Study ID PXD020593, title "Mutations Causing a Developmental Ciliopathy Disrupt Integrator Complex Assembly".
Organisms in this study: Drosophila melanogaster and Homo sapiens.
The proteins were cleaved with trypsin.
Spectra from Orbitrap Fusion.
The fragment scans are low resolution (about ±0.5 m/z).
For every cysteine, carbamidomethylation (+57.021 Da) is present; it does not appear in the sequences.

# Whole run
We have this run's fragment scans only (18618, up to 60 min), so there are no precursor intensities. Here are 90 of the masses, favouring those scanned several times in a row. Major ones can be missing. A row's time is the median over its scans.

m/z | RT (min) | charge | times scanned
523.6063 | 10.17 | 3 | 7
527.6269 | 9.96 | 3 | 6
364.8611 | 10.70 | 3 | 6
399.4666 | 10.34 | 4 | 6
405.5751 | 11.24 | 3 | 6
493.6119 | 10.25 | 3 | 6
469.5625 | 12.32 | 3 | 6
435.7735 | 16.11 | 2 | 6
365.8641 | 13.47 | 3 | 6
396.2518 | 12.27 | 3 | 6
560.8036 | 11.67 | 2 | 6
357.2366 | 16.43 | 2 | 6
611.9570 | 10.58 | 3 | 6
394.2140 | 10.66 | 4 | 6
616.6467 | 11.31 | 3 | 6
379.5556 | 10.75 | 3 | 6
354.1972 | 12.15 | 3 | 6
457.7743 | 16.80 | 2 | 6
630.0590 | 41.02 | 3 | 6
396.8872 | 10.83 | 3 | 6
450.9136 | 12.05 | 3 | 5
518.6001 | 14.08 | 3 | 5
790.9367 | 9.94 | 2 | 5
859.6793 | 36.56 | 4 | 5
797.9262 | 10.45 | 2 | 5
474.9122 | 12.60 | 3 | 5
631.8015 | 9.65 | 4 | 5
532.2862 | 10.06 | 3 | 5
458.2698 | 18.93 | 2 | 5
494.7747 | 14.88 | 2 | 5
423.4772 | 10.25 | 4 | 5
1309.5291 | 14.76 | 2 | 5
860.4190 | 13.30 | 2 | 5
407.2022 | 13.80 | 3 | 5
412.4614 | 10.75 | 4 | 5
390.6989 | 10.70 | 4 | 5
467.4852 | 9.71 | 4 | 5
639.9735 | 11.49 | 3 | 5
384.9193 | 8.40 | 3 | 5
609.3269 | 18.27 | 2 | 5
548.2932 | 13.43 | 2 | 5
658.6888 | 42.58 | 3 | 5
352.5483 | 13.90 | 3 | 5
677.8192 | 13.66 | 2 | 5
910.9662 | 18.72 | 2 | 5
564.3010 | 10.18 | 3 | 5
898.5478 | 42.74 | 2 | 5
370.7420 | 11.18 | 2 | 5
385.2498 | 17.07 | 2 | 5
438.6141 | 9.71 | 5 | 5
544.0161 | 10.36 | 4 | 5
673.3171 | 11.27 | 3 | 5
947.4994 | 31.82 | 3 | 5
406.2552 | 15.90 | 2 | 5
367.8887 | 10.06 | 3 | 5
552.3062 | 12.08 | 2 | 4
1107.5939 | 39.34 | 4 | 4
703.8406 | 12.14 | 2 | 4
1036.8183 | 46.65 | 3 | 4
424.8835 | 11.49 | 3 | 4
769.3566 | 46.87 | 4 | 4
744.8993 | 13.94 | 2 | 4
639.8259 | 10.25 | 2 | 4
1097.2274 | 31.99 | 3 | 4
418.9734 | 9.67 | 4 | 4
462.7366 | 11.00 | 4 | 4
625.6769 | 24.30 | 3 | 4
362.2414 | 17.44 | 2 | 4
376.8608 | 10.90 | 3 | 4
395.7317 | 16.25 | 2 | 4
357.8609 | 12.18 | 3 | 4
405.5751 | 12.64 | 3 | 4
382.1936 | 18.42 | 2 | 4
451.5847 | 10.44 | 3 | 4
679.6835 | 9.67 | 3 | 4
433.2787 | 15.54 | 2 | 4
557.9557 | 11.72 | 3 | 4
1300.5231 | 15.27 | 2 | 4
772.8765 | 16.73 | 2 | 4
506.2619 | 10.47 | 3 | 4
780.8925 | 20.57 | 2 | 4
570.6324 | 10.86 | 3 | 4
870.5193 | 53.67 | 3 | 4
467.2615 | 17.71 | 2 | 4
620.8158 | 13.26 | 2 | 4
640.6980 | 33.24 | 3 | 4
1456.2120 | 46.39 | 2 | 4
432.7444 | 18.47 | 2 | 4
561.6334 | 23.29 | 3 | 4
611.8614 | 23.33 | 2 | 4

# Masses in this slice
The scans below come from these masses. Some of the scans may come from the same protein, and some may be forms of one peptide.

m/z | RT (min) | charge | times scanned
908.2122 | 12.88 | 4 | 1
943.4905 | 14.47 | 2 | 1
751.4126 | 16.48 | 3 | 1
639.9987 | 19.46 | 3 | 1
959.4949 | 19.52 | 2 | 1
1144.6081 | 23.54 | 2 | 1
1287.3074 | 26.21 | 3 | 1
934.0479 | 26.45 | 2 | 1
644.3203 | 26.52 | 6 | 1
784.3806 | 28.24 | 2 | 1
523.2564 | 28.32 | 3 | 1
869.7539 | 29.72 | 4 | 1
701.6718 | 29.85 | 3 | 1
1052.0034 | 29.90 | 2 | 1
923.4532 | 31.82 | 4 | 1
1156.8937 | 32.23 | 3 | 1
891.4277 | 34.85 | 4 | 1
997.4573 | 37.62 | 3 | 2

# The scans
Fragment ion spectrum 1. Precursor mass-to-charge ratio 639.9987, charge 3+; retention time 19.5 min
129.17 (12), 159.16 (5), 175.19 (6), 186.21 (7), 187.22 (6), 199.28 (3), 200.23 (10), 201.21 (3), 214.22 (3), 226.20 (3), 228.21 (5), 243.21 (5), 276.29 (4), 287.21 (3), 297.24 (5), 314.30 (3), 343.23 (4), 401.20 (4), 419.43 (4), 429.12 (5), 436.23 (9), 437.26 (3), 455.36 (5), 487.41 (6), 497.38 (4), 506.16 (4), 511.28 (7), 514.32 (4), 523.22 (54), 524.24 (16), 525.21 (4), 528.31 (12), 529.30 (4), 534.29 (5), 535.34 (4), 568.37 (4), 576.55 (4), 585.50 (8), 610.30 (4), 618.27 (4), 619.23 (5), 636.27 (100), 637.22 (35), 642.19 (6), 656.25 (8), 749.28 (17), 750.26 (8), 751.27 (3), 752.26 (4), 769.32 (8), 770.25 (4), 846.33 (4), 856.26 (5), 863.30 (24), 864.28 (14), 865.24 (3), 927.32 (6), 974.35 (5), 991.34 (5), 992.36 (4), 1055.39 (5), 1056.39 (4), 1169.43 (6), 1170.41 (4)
Rank 1: GKENVQLSAQNILSCTR
Est. probability: 0.99
Ions assigned: 175.19 [y1]; 436.23 [y3]; 523.22 [y4]; 636.27 [y5]; 749.28 [y6]; 863.30 [y7]; 991.34 [y8]; 186.21 [b2]; 429.12 [b4]; 656.25 [b6]; 769.32 [b7]; 856.26 [b8]; 927.32 [b9]; 1055.39 [b10]; 1169.43 [b11]; 618.27 [y5-18]; 619.23 [y5-17]; 846.33 [y7-17]; 752.26 [b7-17]; 528.31 [b10^2+ or b5]; 437.26 [y3 M+1]; 524.24 [y4 M+1]; 637.22 [y5 M+1]; 750.26 [y6 M+1]; 770.25 [b7 M+1]; 864.28 [y7 M+1]; 992.36 [y8 M+1]; 1056.39 [b10 M+1]; 1170.41 [b11 M+1]

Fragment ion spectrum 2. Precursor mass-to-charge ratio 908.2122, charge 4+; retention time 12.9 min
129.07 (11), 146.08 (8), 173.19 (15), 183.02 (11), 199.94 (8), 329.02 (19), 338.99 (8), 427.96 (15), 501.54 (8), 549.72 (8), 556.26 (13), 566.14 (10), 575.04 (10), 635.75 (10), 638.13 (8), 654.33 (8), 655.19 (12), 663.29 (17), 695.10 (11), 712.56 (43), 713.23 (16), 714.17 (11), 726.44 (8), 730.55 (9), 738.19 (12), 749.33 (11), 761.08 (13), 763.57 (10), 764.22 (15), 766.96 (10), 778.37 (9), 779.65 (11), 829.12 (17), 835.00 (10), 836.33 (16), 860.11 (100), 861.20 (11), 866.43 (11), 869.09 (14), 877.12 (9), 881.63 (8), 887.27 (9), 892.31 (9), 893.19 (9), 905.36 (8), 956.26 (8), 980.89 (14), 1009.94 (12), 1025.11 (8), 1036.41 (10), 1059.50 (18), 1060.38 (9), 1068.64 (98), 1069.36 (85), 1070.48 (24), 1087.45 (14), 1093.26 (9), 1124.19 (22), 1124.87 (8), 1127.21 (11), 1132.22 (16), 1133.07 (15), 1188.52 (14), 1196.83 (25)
Rank 1: TVQVQVQAQQQQQPQQQQATQQQSQQAPQRR
Est. probability: 0.90
Ions assigned: 549.72 [y9^2+]; 892.31 [y15^2+]; 956.26 [y16^2+]; 1068.64 [y18^2+]; 712.56 [y18^3+]; 1196.83 [y20^2+]; 329.02 [b3]; 655.19 [b6]; 860.11 [b15^2+]; 866.43 [y7-17]; 183.02 [b2-18]; 638.13 [b6-17]; 836.33 [b8-18]; 427.96 [b4 or b8^2+]; 556.26 [y4 or b5]

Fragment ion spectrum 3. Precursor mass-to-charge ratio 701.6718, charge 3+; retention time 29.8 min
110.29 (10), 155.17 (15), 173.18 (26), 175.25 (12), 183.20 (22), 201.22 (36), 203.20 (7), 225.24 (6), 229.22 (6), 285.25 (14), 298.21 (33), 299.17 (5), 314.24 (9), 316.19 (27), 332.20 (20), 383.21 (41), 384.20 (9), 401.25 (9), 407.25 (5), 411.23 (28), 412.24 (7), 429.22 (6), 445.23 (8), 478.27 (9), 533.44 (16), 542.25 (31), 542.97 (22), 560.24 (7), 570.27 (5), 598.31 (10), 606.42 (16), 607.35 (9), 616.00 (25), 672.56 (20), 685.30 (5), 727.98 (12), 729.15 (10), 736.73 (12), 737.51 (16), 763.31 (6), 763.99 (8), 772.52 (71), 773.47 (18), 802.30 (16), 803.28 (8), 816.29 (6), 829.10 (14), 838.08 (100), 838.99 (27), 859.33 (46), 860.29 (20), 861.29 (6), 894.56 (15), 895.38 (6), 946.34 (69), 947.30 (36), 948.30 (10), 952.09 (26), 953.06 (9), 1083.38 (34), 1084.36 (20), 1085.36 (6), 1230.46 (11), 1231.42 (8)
Rank 1: EADIMAEIFHSGPVQATMR
Est. probability: 0.99
Ions assigned: 407.25 [y3]; 478.27 [y4]; 802.30 [y7]; 859.33 [y8]; 946.34 [y9]; 1083.38 [y10]; 542.25 [y10^2+]; 1230.46 [y11]; 616.00 [y11^2+]; 672.56 [y12^2+]; 736.73 [y13^2+]; 772.52 [y14^2+]; 838.08 [y15^2+]; 894.56 [y16^2+]; 952.09 [y17^2+]; 429.22 [b4]; 560.24 [b5]; 727.98 [y13-18^2+]; 763.31 [y14-18^2+]; 570.27 [b10-18^2+]; 316.19 [b6^2+ or b3]; 803.28 [y7 M+1]; 860.29 [y8 M+1]; 947.30 [y9 M+1]; 1084.36 [y10 M+1]; 1231.42 [y11 M+1]

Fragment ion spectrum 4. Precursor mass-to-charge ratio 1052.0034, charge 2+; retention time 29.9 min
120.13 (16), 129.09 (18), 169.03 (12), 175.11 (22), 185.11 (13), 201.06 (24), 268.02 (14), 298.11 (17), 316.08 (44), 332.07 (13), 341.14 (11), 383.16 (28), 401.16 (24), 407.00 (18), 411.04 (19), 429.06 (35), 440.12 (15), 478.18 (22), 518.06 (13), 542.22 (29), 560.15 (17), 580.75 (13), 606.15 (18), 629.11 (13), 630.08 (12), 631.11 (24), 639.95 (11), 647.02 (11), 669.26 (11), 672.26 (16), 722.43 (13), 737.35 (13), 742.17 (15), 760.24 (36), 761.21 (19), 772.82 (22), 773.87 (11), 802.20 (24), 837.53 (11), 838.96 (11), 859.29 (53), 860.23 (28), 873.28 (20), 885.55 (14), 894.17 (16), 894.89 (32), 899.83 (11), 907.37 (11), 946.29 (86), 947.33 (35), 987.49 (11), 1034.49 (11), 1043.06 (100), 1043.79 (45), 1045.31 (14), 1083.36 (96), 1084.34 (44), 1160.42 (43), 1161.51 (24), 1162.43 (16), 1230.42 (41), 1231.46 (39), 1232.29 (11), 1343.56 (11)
Same neutral mass as scan 3, at another charge and at about the same time. Shared peaks include that scan's y4, y7, y8, y9, y10, y11, y12^2+ and y16^2+.
Rank 1: EADIMAEIFHSGPVQATMR
Est. probability: 0.99
Ions assigned: 175.11 [y1]; 407.00 [y3]; 478.18 [y4]; 606.15 [y5]; 802.20 [y7]; 859.29 [y8]; 946.29 [y9]; 1083.36 [y10]; 1230.42 [y11]; 1343.56 [y12]; 672.26 [y12^2+]; 894.89 [y16^2+]; 987.49 [y18^2+]; 201.06 [b2]; 316.08 [b3]; 429.06 [b4]; 560.15 [b5]; 631.11 [b6]; 760.24 [b7]; 873.28 [b8]; 298.11 [b3-18]; 411.04 [b4-18]; 742.17 [b7-18]; 401.16 [a4]; 542.22 [b5-18 or y10^2+]; 1043.06 [p-18^2+]; 1043.79 [p-17^2+]; 120.13 [imm(F)]; 761.21 [b7 M+1]; 860.23 [y8 M+1]; 947.33 [y9 M+1]; 1084.34 [y10 M+1]; 1231.46 [y11 M+1]

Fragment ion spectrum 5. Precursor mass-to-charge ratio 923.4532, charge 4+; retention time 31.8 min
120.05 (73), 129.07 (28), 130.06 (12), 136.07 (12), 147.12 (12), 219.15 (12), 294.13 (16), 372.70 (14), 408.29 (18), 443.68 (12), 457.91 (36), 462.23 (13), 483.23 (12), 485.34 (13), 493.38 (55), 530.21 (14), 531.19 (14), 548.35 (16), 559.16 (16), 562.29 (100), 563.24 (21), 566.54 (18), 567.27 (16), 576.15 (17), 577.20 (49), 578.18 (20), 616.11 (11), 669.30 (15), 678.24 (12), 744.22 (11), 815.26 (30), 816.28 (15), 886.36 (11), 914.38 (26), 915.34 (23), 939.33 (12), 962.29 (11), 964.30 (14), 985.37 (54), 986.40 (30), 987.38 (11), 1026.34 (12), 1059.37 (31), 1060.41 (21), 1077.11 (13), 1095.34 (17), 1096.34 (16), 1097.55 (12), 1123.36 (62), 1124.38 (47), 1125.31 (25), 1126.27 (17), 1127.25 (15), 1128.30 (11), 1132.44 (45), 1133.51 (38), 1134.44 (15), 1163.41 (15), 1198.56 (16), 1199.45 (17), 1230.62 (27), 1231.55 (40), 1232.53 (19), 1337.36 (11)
Rank 1: KIGYNPAAVAFVPISGWHGDNMLEPSTNM(ox)PWFK
Est. probability: 0.99
Ions assigned: 147.12 [y1]; 294.13 [y2]; 577.20 [y4]; 939.33 [y7]; 1026.34 [y8]; 1123.36 [y9]; 562.29 [y9^2+]; 1230.62 [y21^2+]; 1077.11 [y29^3+]; 576.15 [b5]; 744.22 [b7]; 372.70 [b7^2+]; 815.26 [b8]; 408.29 [b8^2+]; 914.38 [b9]; 457.91 [b9^2+]; 985.37 [b10]; 493.38 [b10^2+]; 1132.44 [b11]; 1231.55 [b12]; 616.11 [b12^2+]; 1163.41 [b22^2+]; 559.16 [b5-17 or y4-18]; 886.36 [b17^2+ or a9]; 120.05 [imm(F)]; 136.07 [imm(Y)]; 578.18 [y4 M+1]; 816.28 [b8 M+1]; 986.40 [b10 M+1]; 1124.38 [y9 M+1]; 1133.51 [b11 M+1]; 1232.53 [b12 M+1]

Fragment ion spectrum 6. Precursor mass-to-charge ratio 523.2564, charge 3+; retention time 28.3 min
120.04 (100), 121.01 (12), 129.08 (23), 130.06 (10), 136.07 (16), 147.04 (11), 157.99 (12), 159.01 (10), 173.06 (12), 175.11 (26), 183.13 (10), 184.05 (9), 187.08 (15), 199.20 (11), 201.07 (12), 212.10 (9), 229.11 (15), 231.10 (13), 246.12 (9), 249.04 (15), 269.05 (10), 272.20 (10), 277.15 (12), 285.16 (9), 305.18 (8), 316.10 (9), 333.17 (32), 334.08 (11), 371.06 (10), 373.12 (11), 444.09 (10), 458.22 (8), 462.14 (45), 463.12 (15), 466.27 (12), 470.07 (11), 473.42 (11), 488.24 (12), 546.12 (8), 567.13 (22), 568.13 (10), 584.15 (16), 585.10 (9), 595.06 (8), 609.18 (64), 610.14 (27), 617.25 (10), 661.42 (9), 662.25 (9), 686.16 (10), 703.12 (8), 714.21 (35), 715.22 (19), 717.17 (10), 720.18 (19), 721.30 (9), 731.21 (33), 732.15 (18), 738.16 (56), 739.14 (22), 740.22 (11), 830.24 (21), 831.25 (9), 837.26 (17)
Rank 1: NPPGFAFVEFESAR
Est. probability: 0.99
Ions assigned: 175.11 [y1]; 246.12 [y2]; 333.17 [y3]; 462.14 [y4]; 609.18 [y5]; 305.18 [y5^2+]; 738.16 [y6]; 837.26 [y7]; 584.15 [b6]; 731.21 [b7]; 830.24 [b8]; 157.99 [y1-17]; 444.09 [y4-18]; 720.18 [y6-18]; 567.13 [b6-17]; 120.04 [imm(F)]; 463.12 [y4 M+1]; 568.13 [b6-17 M+1]; 610.14 [y5 M+1]; 721.30 [y6-18 M+1]; 732.15 [b7 M+1]; 739.14 [y6 M+1]; 831.25 [b8 M+1]

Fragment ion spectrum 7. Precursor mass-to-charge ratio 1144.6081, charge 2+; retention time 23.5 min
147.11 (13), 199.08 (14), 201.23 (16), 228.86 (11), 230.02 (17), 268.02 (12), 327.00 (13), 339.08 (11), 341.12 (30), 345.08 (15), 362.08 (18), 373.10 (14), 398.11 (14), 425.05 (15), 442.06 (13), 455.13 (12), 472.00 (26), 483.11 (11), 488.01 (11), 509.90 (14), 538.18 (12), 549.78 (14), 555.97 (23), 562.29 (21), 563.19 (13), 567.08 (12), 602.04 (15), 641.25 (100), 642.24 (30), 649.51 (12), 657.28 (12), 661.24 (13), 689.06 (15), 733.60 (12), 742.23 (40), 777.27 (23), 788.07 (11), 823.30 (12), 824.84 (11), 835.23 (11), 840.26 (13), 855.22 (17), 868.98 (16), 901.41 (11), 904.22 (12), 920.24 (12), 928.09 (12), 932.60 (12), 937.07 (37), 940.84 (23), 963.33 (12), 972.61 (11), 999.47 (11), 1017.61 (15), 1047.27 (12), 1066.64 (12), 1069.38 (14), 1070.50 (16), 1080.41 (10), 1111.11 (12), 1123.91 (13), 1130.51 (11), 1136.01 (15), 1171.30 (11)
Rank 1: ATGVSPSTSAGTTTTLLTPQQLR
Est. probability: 0.90
Ions assigned: 641.25 [y5]; 742.23 [y6]; 855.22 [y7]; 1069.38 [y9]; 937.07 [y18^2+]; 230.02 [b3]; 788.07 [b9]; 999.47 [b12-18]; 398.11 [b5-18 or y3-18]; 642.24 [y5 M+1]

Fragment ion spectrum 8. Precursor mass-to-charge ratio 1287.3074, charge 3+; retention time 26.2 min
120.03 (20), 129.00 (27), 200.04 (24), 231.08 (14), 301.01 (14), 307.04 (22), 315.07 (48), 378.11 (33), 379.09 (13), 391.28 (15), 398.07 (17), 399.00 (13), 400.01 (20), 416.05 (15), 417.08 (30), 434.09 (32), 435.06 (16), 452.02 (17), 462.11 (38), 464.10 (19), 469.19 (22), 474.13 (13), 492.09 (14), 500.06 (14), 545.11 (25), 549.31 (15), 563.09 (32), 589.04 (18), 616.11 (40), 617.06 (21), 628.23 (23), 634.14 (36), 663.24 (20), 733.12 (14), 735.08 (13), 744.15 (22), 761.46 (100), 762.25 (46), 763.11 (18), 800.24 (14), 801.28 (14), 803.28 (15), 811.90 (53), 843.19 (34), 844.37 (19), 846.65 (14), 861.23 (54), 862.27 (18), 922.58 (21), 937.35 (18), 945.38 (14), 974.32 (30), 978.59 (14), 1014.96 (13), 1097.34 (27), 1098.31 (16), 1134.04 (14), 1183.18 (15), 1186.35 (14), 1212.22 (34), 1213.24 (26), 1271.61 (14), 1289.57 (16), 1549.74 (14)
Rank 1: GAADFTAQVIVLNHPGQIANGYTPVLDCHTAHIACK
Est. probability: 0.99
Ions assigned: 307.04 [y2]; 378.11 [y3]; 628.23 [y5]; 800.24 [y7]; 937.35 [y8]; 469.19 [y8^2+]; 1097.34 [y9]; 549.31 [y9^2+]; 663.24 [y11^2+]; 761.46 [y13^2+]; 811.90 [y14^2+]; 1212.22 [y22^2+]; 1549.74 [y28^2+]; 129.00 [b2]; 200.04 [b3]; 315.07 [b4]; 462.11 [b5]; 563.09 [b6]; 634.14 [b7]; 861.23 [b9]; 974.32 [b10]; 474.13 [y4-17]; 1271.61 [y23-18^2+]; 545.11 [b6-18]; 616.11 [b7-18]; 744.15 [b8-18]; 434.09 [a5]; 1014.96 [y18^2+ or b29-18^3+]; 120.03 [imm(F)]; 617.06 [b7-18 M+1]; 862.27 [b9 M+1]; 1098.31 [y9 M+1]

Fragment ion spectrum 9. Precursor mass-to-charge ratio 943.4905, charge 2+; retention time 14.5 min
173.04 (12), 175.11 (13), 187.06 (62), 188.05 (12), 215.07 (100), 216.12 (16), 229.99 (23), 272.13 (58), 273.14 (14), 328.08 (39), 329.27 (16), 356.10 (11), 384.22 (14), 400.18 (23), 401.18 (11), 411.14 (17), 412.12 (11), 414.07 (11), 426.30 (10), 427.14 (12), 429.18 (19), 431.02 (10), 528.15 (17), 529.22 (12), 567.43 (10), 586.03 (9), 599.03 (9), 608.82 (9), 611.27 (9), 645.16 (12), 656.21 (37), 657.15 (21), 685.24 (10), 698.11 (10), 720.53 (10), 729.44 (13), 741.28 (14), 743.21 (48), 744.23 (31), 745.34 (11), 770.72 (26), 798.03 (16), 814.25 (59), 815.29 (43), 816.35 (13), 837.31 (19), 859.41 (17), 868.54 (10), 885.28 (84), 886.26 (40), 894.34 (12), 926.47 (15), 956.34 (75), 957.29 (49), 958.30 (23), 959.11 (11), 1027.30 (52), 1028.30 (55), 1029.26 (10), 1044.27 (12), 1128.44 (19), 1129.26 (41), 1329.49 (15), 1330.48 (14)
Rank 1: TIITQSNTAAAASQQQPR
Est. probability: 0.99
Ions assigned: 175.11 [y1]; 272.13 [y2]; 400.18 [y3]; 528.15 [y4]; 656.21 [y5]; 743.21 [y6]; 814.25 [y7]; 885.28 [y8]; 956.34 [y9]; 1027.30 [y10]; 1128.44 [y11]; 1329.49 [y13]; 729.44 [y14^2+]; 215.07 [b2]; 328.08 [b3]; 429.18 [b4]; 859.41 [b8]; 411.14 [b4-18]; 741.28 [b7-17]; 187.06 [a2]; 886.26 [y8 M+1]; 957.29 [y9 M+1]; 1330.48 [y13 M+1]

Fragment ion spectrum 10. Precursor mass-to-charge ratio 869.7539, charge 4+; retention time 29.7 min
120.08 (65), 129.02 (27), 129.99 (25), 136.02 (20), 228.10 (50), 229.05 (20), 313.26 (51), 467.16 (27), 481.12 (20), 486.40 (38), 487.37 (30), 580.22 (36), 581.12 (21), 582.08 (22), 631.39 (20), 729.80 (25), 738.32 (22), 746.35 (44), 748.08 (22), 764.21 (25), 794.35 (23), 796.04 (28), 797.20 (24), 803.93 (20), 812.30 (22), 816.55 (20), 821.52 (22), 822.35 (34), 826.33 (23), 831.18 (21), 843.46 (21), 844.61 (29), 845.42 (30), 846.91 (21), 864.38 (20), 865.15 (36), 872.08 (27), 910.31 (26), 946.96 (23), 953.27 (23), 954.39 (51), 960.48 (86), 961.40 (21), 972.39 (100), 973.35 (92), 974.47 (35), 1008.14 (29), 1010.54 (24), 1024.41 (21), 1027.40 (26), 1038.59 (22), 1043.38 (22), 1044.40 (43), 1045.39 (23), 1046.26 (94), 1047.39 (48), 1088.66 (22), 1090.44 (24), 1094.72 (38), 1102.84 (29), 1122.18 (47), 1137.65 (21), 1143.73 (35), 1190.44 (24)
Rank 1: IGGIGTVPVGRVETGVLKPGTVVVFAPANITTEVK
Est. probability: 0.90
Ions assigned: 972.39 [y9]; 1043.38 [y10]; 1190.44 [y11]; 872.08 [y17^2+]; 748.08 [y22^3+]; 960.48 [y28^3+]; 1046.26 [y31^3+]; 1102.84 [y33^3+]; 228.10 [b3]; 794.35 [b9]; 803.93 [b17^2+]; 1044.40 [b22^2+]; 1143.73 [b24^2+]; 129.02 [y1-18]; 1088.66 [b12-18]; 865.15 [p-18^4+]; 120.08 [imm(F)]

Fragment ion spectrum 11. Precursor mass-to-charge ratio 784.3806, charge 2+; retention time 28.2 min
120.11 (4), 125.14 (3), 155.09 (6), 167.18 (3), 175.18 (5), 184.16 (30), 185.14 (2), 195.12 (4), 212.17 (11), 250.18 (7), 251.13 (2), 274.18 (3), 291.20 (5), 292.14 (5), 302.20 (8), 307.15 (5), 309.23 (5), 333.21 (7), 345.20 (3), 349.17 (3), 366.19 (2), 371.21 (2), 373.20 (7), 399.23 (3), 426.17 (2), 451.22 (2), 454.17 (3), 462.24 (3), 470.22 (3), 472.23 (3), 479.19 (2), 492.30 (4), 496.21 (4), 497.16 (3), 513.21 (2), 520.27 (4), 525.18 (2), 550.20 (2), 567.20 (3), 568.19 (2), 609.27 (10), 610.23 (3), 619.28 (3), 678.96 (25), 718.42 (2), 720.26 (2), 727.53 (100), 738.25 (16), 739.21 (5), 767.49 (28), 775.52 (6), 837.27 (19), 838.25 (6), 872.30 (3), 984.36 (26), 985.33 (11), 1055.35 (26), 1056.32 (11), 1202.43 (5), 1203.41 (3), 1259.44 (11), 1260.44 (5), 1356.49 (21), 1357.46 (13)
The same neutral mass as scan 6, in a different charge state and at about the same time. Recurring here: that scan's y3, y4, y5, y6 and y7.
Rank 1: NPPGFAFVEFESAR
Est. probability: 0.99
Ions assigned: 333.21 [y3]; 462.24 [y4]; 609.27 [y5]; 738.25 [y6]; 837.27 [y7]; 984.36 [y8]; 1055.35 [y9]; 1202.43 [y10]; 1259.44 [y11]; 1356.49 [y12]; 678.96 [y12^2+]; 727.53 [y13^2+]; 212.17 [b2]; 366.19 [b4]; 513.21 [b5]; 720.26 [y6-18]; 292.14 [b3-17]; 349.17 [b4-17]; 496.21 [b5-17]; 567.20 [b6-17]; 184.16 [a2]; 120.11 [imm(F)]; 610.23 [y5 M+1]; 739.21 [y6 M+1]; 838.25 [y7 M+1]; 985.33 [y8 M+1]; 1056.32 [y9 M+1]; 1203.41 [y10 M+1]; 1260.44 [y11 M+1]; 1357.46 [y12 M+1]

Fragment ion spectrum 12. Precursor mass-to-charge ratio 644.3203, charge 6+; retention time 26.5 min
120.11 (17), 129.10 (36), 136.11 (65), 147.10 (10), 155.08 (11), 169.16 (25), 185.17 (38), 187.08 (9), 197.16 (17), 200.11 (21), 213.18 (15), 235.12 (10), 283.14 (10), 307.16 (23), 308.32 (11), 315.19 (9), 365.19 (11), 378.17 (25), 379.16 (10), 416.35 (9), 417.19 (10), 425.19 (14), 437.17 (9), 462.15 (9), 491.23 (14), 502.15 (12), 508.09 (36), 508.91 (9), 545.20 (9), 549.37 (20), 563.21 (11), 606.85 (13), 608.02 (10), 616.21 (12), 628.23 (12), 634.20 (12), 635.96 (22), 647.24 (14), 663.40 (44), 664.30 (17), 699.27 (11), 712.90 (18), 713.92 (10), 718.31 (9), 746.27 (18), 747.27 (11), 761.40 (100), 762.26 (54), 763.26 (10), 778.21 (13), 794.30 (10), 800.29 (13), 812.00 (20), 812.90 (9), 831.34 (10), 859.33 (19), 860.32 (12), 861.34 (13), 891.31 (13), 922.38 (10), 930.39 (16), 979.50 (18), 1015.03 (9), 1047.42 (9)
Against scan 8, the neutral mass is about 0.98 Da heavier. Shared peaks include that scan's y2, y3, y5, y7, y9^2+, y11^2+, y13^2+ and y14^2+.
Rank 1: GAADFTAQVIVLNHPGQIAN(deam)GYTPVLDCHTAHIACK
Est. probability: 0.90
Ions assigned: 147.10 [y1]; 307.16 [y2]; 378.17 [y3]; 491.23 [y4]; 628.23 [y5]; 699.27 [y6]; 800.29 [y7]; 549.37 [y9^2+]; 606.85 [y10^2+]; 663.40 [y11^2+]; 712.90 [y12^2+]; 761.40 [y13^2+]; 812.00 [y14^2+]; 979.50 [y17^2+]; 1015.03 [y18^2+]; 129.10 [b2]; 200.11 [b3]; 315.19 [b4]; 462.15 [b5]; 563.21 [b6]; 634.20 [b7]; 861.34 [b9]; 545.20 [b6-18]; 120.11 [imm(F)]; 136.11 [imm(Y)]

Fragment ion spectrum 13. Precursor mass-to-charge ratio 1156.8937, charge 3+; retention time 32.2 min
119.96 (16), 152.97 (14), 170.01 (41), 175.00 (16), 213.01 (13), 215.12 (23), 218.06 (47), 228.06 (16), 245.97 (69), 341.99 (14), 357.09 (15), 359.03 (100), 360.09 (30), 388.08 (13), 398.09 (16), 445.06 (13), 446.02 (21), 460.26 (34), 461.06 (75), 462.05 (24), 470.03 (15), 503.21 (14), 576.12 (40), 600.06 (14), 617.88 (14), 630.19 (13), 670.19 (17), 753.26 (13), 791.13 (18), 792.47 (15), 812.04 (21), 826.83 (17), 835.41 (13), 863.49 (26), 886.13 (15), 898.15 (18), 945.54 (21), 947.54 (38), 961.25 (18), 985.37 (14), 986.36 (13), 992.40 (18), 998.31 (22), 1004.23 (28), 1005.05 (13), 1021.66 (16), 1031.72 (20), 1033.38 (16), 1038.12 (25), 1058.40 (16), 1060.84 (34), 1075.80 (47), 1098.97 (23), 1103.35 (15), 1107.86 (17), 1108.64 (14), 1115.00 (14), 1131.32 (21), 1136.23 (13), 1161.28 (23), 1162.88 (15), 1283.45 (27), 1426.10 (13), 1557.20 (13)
Rank 1: NMITGTSQADCAVLIVAAGTGEFEAGISKN(deam)GQTR
Est. probability: 0.85
Ions assigned: 175.00 [y1]; 461.06 [y4]; 576.12 [y5]; 791.13 [y7]; 961.25 [y9]; 826.83 [y16^2+]; 898.15 [y18^2+]; 947.54 [y19^2+]; 1004.23 [y20^2+]; 1060.84 [y21^2+]; 1426.10 [y28^2+]; 245.97 [b2]; 359.03 [b3]; 460.26 [b4]; 341.99 [b3-17]; 600.06 [b6-18]; 218.06 [a2]; 1161.28 [b11-18 or y11]; 1283.45 [b26^2+ or y25^2+]; 119.96 [imm(F)]; 360.09 [b3 M+1]; 462.05 [y4 M+1]

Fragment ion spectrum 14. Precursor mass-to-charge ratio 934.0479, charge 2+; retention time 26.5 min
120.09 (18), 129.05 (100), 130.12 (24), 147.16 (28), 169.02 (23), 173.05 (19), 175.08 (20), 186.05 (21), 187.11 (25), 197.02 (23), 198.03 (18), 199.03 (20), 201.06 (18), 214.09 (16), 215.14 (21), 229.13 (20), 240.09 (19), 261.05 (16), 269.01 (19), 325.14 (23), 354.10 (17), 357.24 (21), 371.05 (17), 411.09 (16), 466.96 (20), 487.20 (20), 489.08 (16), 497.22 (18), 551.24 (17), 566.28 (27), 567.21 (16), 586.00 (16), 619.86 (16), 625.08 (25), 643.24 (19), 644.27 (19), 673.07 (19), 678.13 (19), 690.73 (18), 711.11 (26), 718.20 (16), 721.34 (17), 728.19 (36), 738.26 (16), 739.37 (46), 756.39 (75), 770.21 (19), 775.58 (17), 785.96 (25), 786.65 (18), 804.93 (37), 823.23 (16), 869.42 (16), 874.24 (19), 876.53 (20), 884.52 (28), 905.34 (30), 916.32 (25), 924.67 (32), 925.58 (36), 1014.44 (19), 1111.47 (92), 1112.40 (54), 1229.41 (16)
Rank 1: KLSVNTIPGIEEVNIIK
Est. probability: 0.99
Ions assigned: 147.16 [y1]; 487.20 [y4]; 1014.44 [y9]; 1111.47 [y10]; 643.24 [b6]; 756.39 [b7]; 129.05 [y1-18]; 411.09 [b4-17]; 738.26 [b7-18]; 739.37 [b7-17]; 214.09 [a2]; 804.93 [b15^2+ or y15-18^2+]; 924.67 [p-18^2+]; 1112.40 [y10 M+1]

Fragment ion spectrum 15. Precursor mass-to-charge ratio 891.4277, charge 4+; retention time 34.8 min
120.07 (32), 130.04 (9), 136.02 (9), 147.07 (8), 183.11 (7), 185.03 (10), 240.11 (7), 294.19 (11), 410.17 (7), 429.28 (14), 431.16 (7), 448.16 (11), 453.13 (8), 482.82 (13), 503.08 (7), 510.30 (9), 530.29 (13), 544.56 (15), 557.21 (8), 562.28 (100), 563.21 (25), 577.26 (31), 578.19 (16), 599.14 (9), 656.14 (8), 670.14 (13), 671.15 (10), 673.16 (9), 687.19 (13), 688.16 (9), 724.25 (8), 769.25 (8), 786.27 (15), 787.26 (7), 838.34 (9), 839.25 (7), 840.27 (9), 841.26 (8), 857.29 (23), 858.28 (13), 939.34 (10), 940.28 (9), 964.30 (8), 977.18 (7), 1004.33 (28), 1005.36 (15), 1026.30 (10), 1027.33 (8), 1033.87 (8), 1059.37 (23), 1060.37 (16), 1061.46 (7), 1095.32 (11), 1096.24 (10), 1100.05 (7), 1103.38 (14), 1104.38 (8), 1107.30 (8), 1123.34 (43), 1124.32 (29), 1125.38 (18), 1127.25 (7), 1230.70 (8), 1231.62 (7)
Compared with scan 5, the neutral mass is about 128.10 Da lighter. Shared peaks include scan 5's y1, y2, y4, y7, y8, y9, y9^2+ and y21^2+. Moved by the same mass, divided by the ion's charge: that scan's b5 to 448.16 (b4 here), b8 to 687.19 (b7 here), b9 to 786.27 (b8 here), b10 to 857.29 (b9 here), b10^2+ to 429.28 (b9^2+ here).
Rank 1: IGYNPAAVAFVPISGWHGDNMLEPSTNM(ox)PWFK
Est. probability: 0.99
Ions assigned: 147.07 [y1]; 294.19 [y2]; 577.26 [y4]; 724.25 [y5]; 838.34 [y6]; 939.34 [y7]; 1026.30 [y8]; 1123.34 [y9]; 562.28 [y9^2+]; 1230.70 [y21^2+]; 448.16 [b4]; 687.19 [b7]; 786.27 [b8]; 857.29 [b9]; 429.28 [b9^2+]; 1004.33 [b10]; 1103.38 [b11]; 1033.87 [b20^2+]; 130.04 [y1-17]; 431.16 [b4-17]; 599.14 [b6-17]; 670.14 [b7-17]; 769.25 [b8-17]; 840.27 [b9-17]; 120.07 [imm(F)]; 136.02 [imm(Y)]; 578.19 [y4 M+1]; 787.26 [b8 M+1]; 858.28 [b9 M+1]; 1005.36 [b10 M+1]; 1027.33 [y8 M+1]; 1104.38 [b11 M+1]; 1124.32 [y9 M+1]

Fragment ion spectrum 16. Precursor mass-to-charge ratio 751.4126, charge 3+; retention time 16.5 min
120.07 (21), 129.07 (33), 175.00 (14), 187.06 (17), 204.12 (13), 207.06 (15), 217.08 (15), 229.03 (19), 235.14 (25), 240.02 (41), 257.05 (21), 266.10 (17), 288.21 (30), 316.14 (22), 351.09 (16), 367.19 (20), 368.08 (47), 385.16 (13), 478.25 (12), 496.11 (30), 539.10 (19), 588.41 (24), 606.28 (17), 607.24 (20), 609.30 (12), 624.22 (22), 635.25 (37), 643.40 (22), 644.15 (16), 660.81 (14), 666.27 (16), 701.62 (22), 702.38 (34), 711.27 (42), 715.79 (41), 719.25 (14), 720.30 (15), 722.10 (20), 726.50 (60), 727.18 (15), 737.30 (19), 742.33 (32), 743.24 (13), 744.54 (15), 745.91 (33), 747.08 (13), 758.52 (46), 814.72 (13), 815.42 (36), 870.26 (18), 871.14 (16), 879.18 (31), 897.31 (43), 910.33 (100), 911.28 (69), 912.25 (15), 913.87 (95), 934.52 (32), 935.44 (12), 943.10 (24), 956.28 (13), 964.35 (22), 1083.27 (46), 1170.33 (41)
Rank 1: (pyro)-QQQQQILVQHKPAPTLQQR
Est. probability: 0.99
Ions assigned: 175.00 [y1]; 742.33 [y6]; 910.33 [y8]; 588.41 [y10^2+]; 702.38 [y12^2+]; 758.52 [y13^2+]; 815.42 [y14^2+]; 879.18 [y15^2+]; 943.10 [y16^2+]; 240.02 [b2]; 368.08 [b3]; 496.11 [b4]; 624.22 [b5]; 737.30 [b6]; 539.10 [b9^2+]; 643.40 [y11-18^2+]; 351.09 [b3-17]; 606.28 [b5-18]; 719.25 [b6-18]; 711.27 [b12-18^2+]; 720.30 [b12^2+ or b6-17]; 743.24 [y6 M+1]; 911.28 [y8 M+1]

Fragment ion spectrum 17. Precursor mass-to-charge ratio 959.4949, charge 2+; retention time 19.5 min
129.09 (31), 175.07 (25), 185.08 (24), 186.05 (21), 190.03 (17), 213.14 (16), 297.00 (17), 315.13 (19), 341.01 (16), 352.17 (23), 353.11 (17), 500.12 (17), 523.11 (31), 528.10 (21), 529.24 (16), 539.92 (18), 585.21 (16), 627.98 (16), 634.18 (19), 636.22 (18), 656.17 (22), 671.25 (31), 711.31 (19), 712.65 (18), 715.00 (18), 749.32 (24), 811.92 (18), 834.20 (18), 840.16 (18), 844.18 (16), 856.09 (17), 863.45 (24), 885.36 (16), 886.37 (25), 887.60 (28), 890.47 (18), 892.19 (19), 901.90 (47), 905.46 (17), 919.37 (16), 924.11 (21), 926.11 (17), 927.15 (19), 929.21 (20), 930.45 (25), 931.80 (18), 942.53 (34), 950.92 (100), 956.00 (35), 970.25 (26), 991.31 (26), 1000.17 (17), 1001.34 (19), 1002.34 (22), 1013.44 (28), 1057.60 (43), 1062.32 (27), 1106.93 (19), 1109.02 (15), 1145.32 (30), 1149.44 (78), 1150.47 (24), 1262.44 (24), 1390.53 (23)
Same neutral mass as scan 1, in a different charge state and at about the same time. The peaks in common include that scan's b6, y1, y4, y5, y6, y7 and y8.
Rank 1: GKENVQLSAQNILSCTR
Est. probability: 0.99
Ions assigned: 175.07 [y1]; 523.11 [y4]; 636.22 [y5]; 749.32 [y6]; 863.45 [y7]; 991.31 [y8]; 1062.32 [y9]; 1149.44 [y10]; 1262.44 [y11]; 1390.53 [y12]; 315.13 [b3]; 528.10 [b5]; 656.17 [b6]; 297.00 [b3-18]; 500.12 [a5]; 1150.47 [y10 M+1]

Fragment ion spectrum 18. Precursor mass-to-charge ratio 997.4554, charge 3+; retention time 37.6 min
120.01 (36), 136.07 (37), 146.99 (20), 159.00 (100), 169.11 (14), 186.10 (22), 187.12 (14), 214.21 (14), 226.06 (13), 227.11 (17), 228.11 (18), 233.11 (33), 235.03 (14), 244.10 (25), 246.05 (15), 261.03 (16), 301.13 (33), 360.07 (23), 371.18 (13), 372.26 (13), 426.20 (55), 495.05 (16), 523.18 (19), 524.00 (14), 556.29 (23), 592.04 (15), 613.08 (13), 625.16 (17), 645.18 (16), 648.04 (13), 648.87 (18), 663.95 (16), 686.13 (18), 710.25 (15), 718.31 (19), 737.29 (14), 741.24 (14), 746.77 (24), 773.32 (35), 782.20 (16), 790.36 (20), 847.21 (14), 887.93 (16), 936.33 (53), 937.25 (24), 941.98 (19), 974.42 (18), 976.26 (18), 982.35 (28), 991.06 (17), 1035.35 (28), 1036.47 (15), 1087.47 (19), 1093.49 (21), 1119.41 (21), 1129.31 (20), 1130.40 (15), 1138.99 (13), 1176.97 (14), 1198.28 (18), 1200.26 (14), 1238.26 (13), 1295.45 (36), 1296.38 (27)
Rank 1: GSNECGIEEYVLASWPYVYSYYNVK
Est. probability: 0.99
Ions assigned: 146.99 [y1]; 246.05 [y2]; 523.18 [y4]; 686.13 [y5]; 773.32 [y6]; 936.33 [y7]; 1035.35 [y8]; 1295.45 [y10]; 741.24 [y11^2+]; 718.31 [b7]; 847.21 [b8]; 976.26 [b9]; 1238.26 [b11]; 228.11 [y2-18]; 887.93 [b16-18^2+]; 360.07 [y3 or a4]; 136.07 [imm(Y)]; 159.00 [imm(W)]; 937.25 [y7 M+1]; 1036.47 [y8 M+1]; 1296.38 [y10 M+1]

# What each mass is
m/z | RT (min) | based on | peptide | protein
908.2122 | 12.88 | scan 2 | TVQVQVQAQQQQQPQQQQATQQQSQQAPQRR | Nelf-A
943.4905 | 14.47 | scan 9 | TIITQSNTAAAASQQQPR | Nelf-A
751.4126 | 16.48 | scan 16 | (pyro)-QQQQQILVQHKPAPTLQQR | Nelf-A
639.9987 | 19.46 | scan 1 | GKENVQLSAQNILSCTR | Swim
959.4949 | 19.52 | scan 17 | GKENVQLSAQNILSCTR | Swim
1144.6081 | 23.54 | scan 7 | ATGVSPSTSAGTTTTLLTPQQLR | Nelf-A
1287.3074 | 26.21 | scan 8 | GAADFTAQVIVLNHPGQIANGYTPVLDCHTAHIACK | eEF1alpha1 (or a close relative)
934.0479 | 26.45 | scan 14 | KLSVNTIPGIEEVNIIK | bic
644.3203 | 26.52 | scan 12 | GAADFTAQVIVLNHPGQIAN(deam)GYTPVLDCHTAHIACK | eEF1alpha1 (or a close relative)
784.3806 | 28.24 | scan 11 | NPPGFAFVEFESAR | x16
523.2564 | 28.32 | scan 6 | NPPGFAFVEFESAR | x16
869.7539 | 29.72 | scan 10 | IGGIGTVPVGRVETGVLKPGTVVVFAPANITTEVK | eEF1alpha1
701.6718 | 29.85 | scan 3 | EADIMAEIFHSGPVQATMR | Swim
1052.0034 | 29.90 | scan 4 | EADIMAEIFHSGPVQATMR | Swim
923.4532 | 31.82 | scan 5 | KIGYNPAAVAFVPISGWHGDNMLEPSTNM(ox)PWFK | eEF1alpha1
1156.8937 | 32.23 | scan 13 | NMITGTSQADCAVLIVAAGTGEFEAGISKN(deam)GQTR | eEF1alpha1 (or a close relative)
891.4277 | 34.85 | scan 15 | IGYNPAAVAFVPISGWHGDNMLEPSTNM(ox)PWFK | eEF1alpha1
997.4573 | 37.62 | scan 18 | GSNECGIEEYVLASWPYVYSYYNVK | Swim

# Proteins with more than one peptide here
- Scans 1, 3, 4, 17 and 18: 3 peptides of RE01730p (Swim, Q7JWQ7). These scans cover residues 232-248, 322-340 and 405-429 of its 431 residues.
- Scans 2, 7, 9 and 16: 4 peptides of Negative elongation factor A (Nelf-A, Q86NP2). These scans cover residues 525-547, 1062-1098 and 1121-1151 of its 1251 residues.
- Scans 5, 8, 10, 12, 13 and 15: 5 peptides of Elongation factor 1-alpha 1 (eEF1alpha1, P08736). These scans cover residues 101-134, 180-212, 256-290 and 336-371 of its 463 residues. 2 of the peptides could also come from a close relative.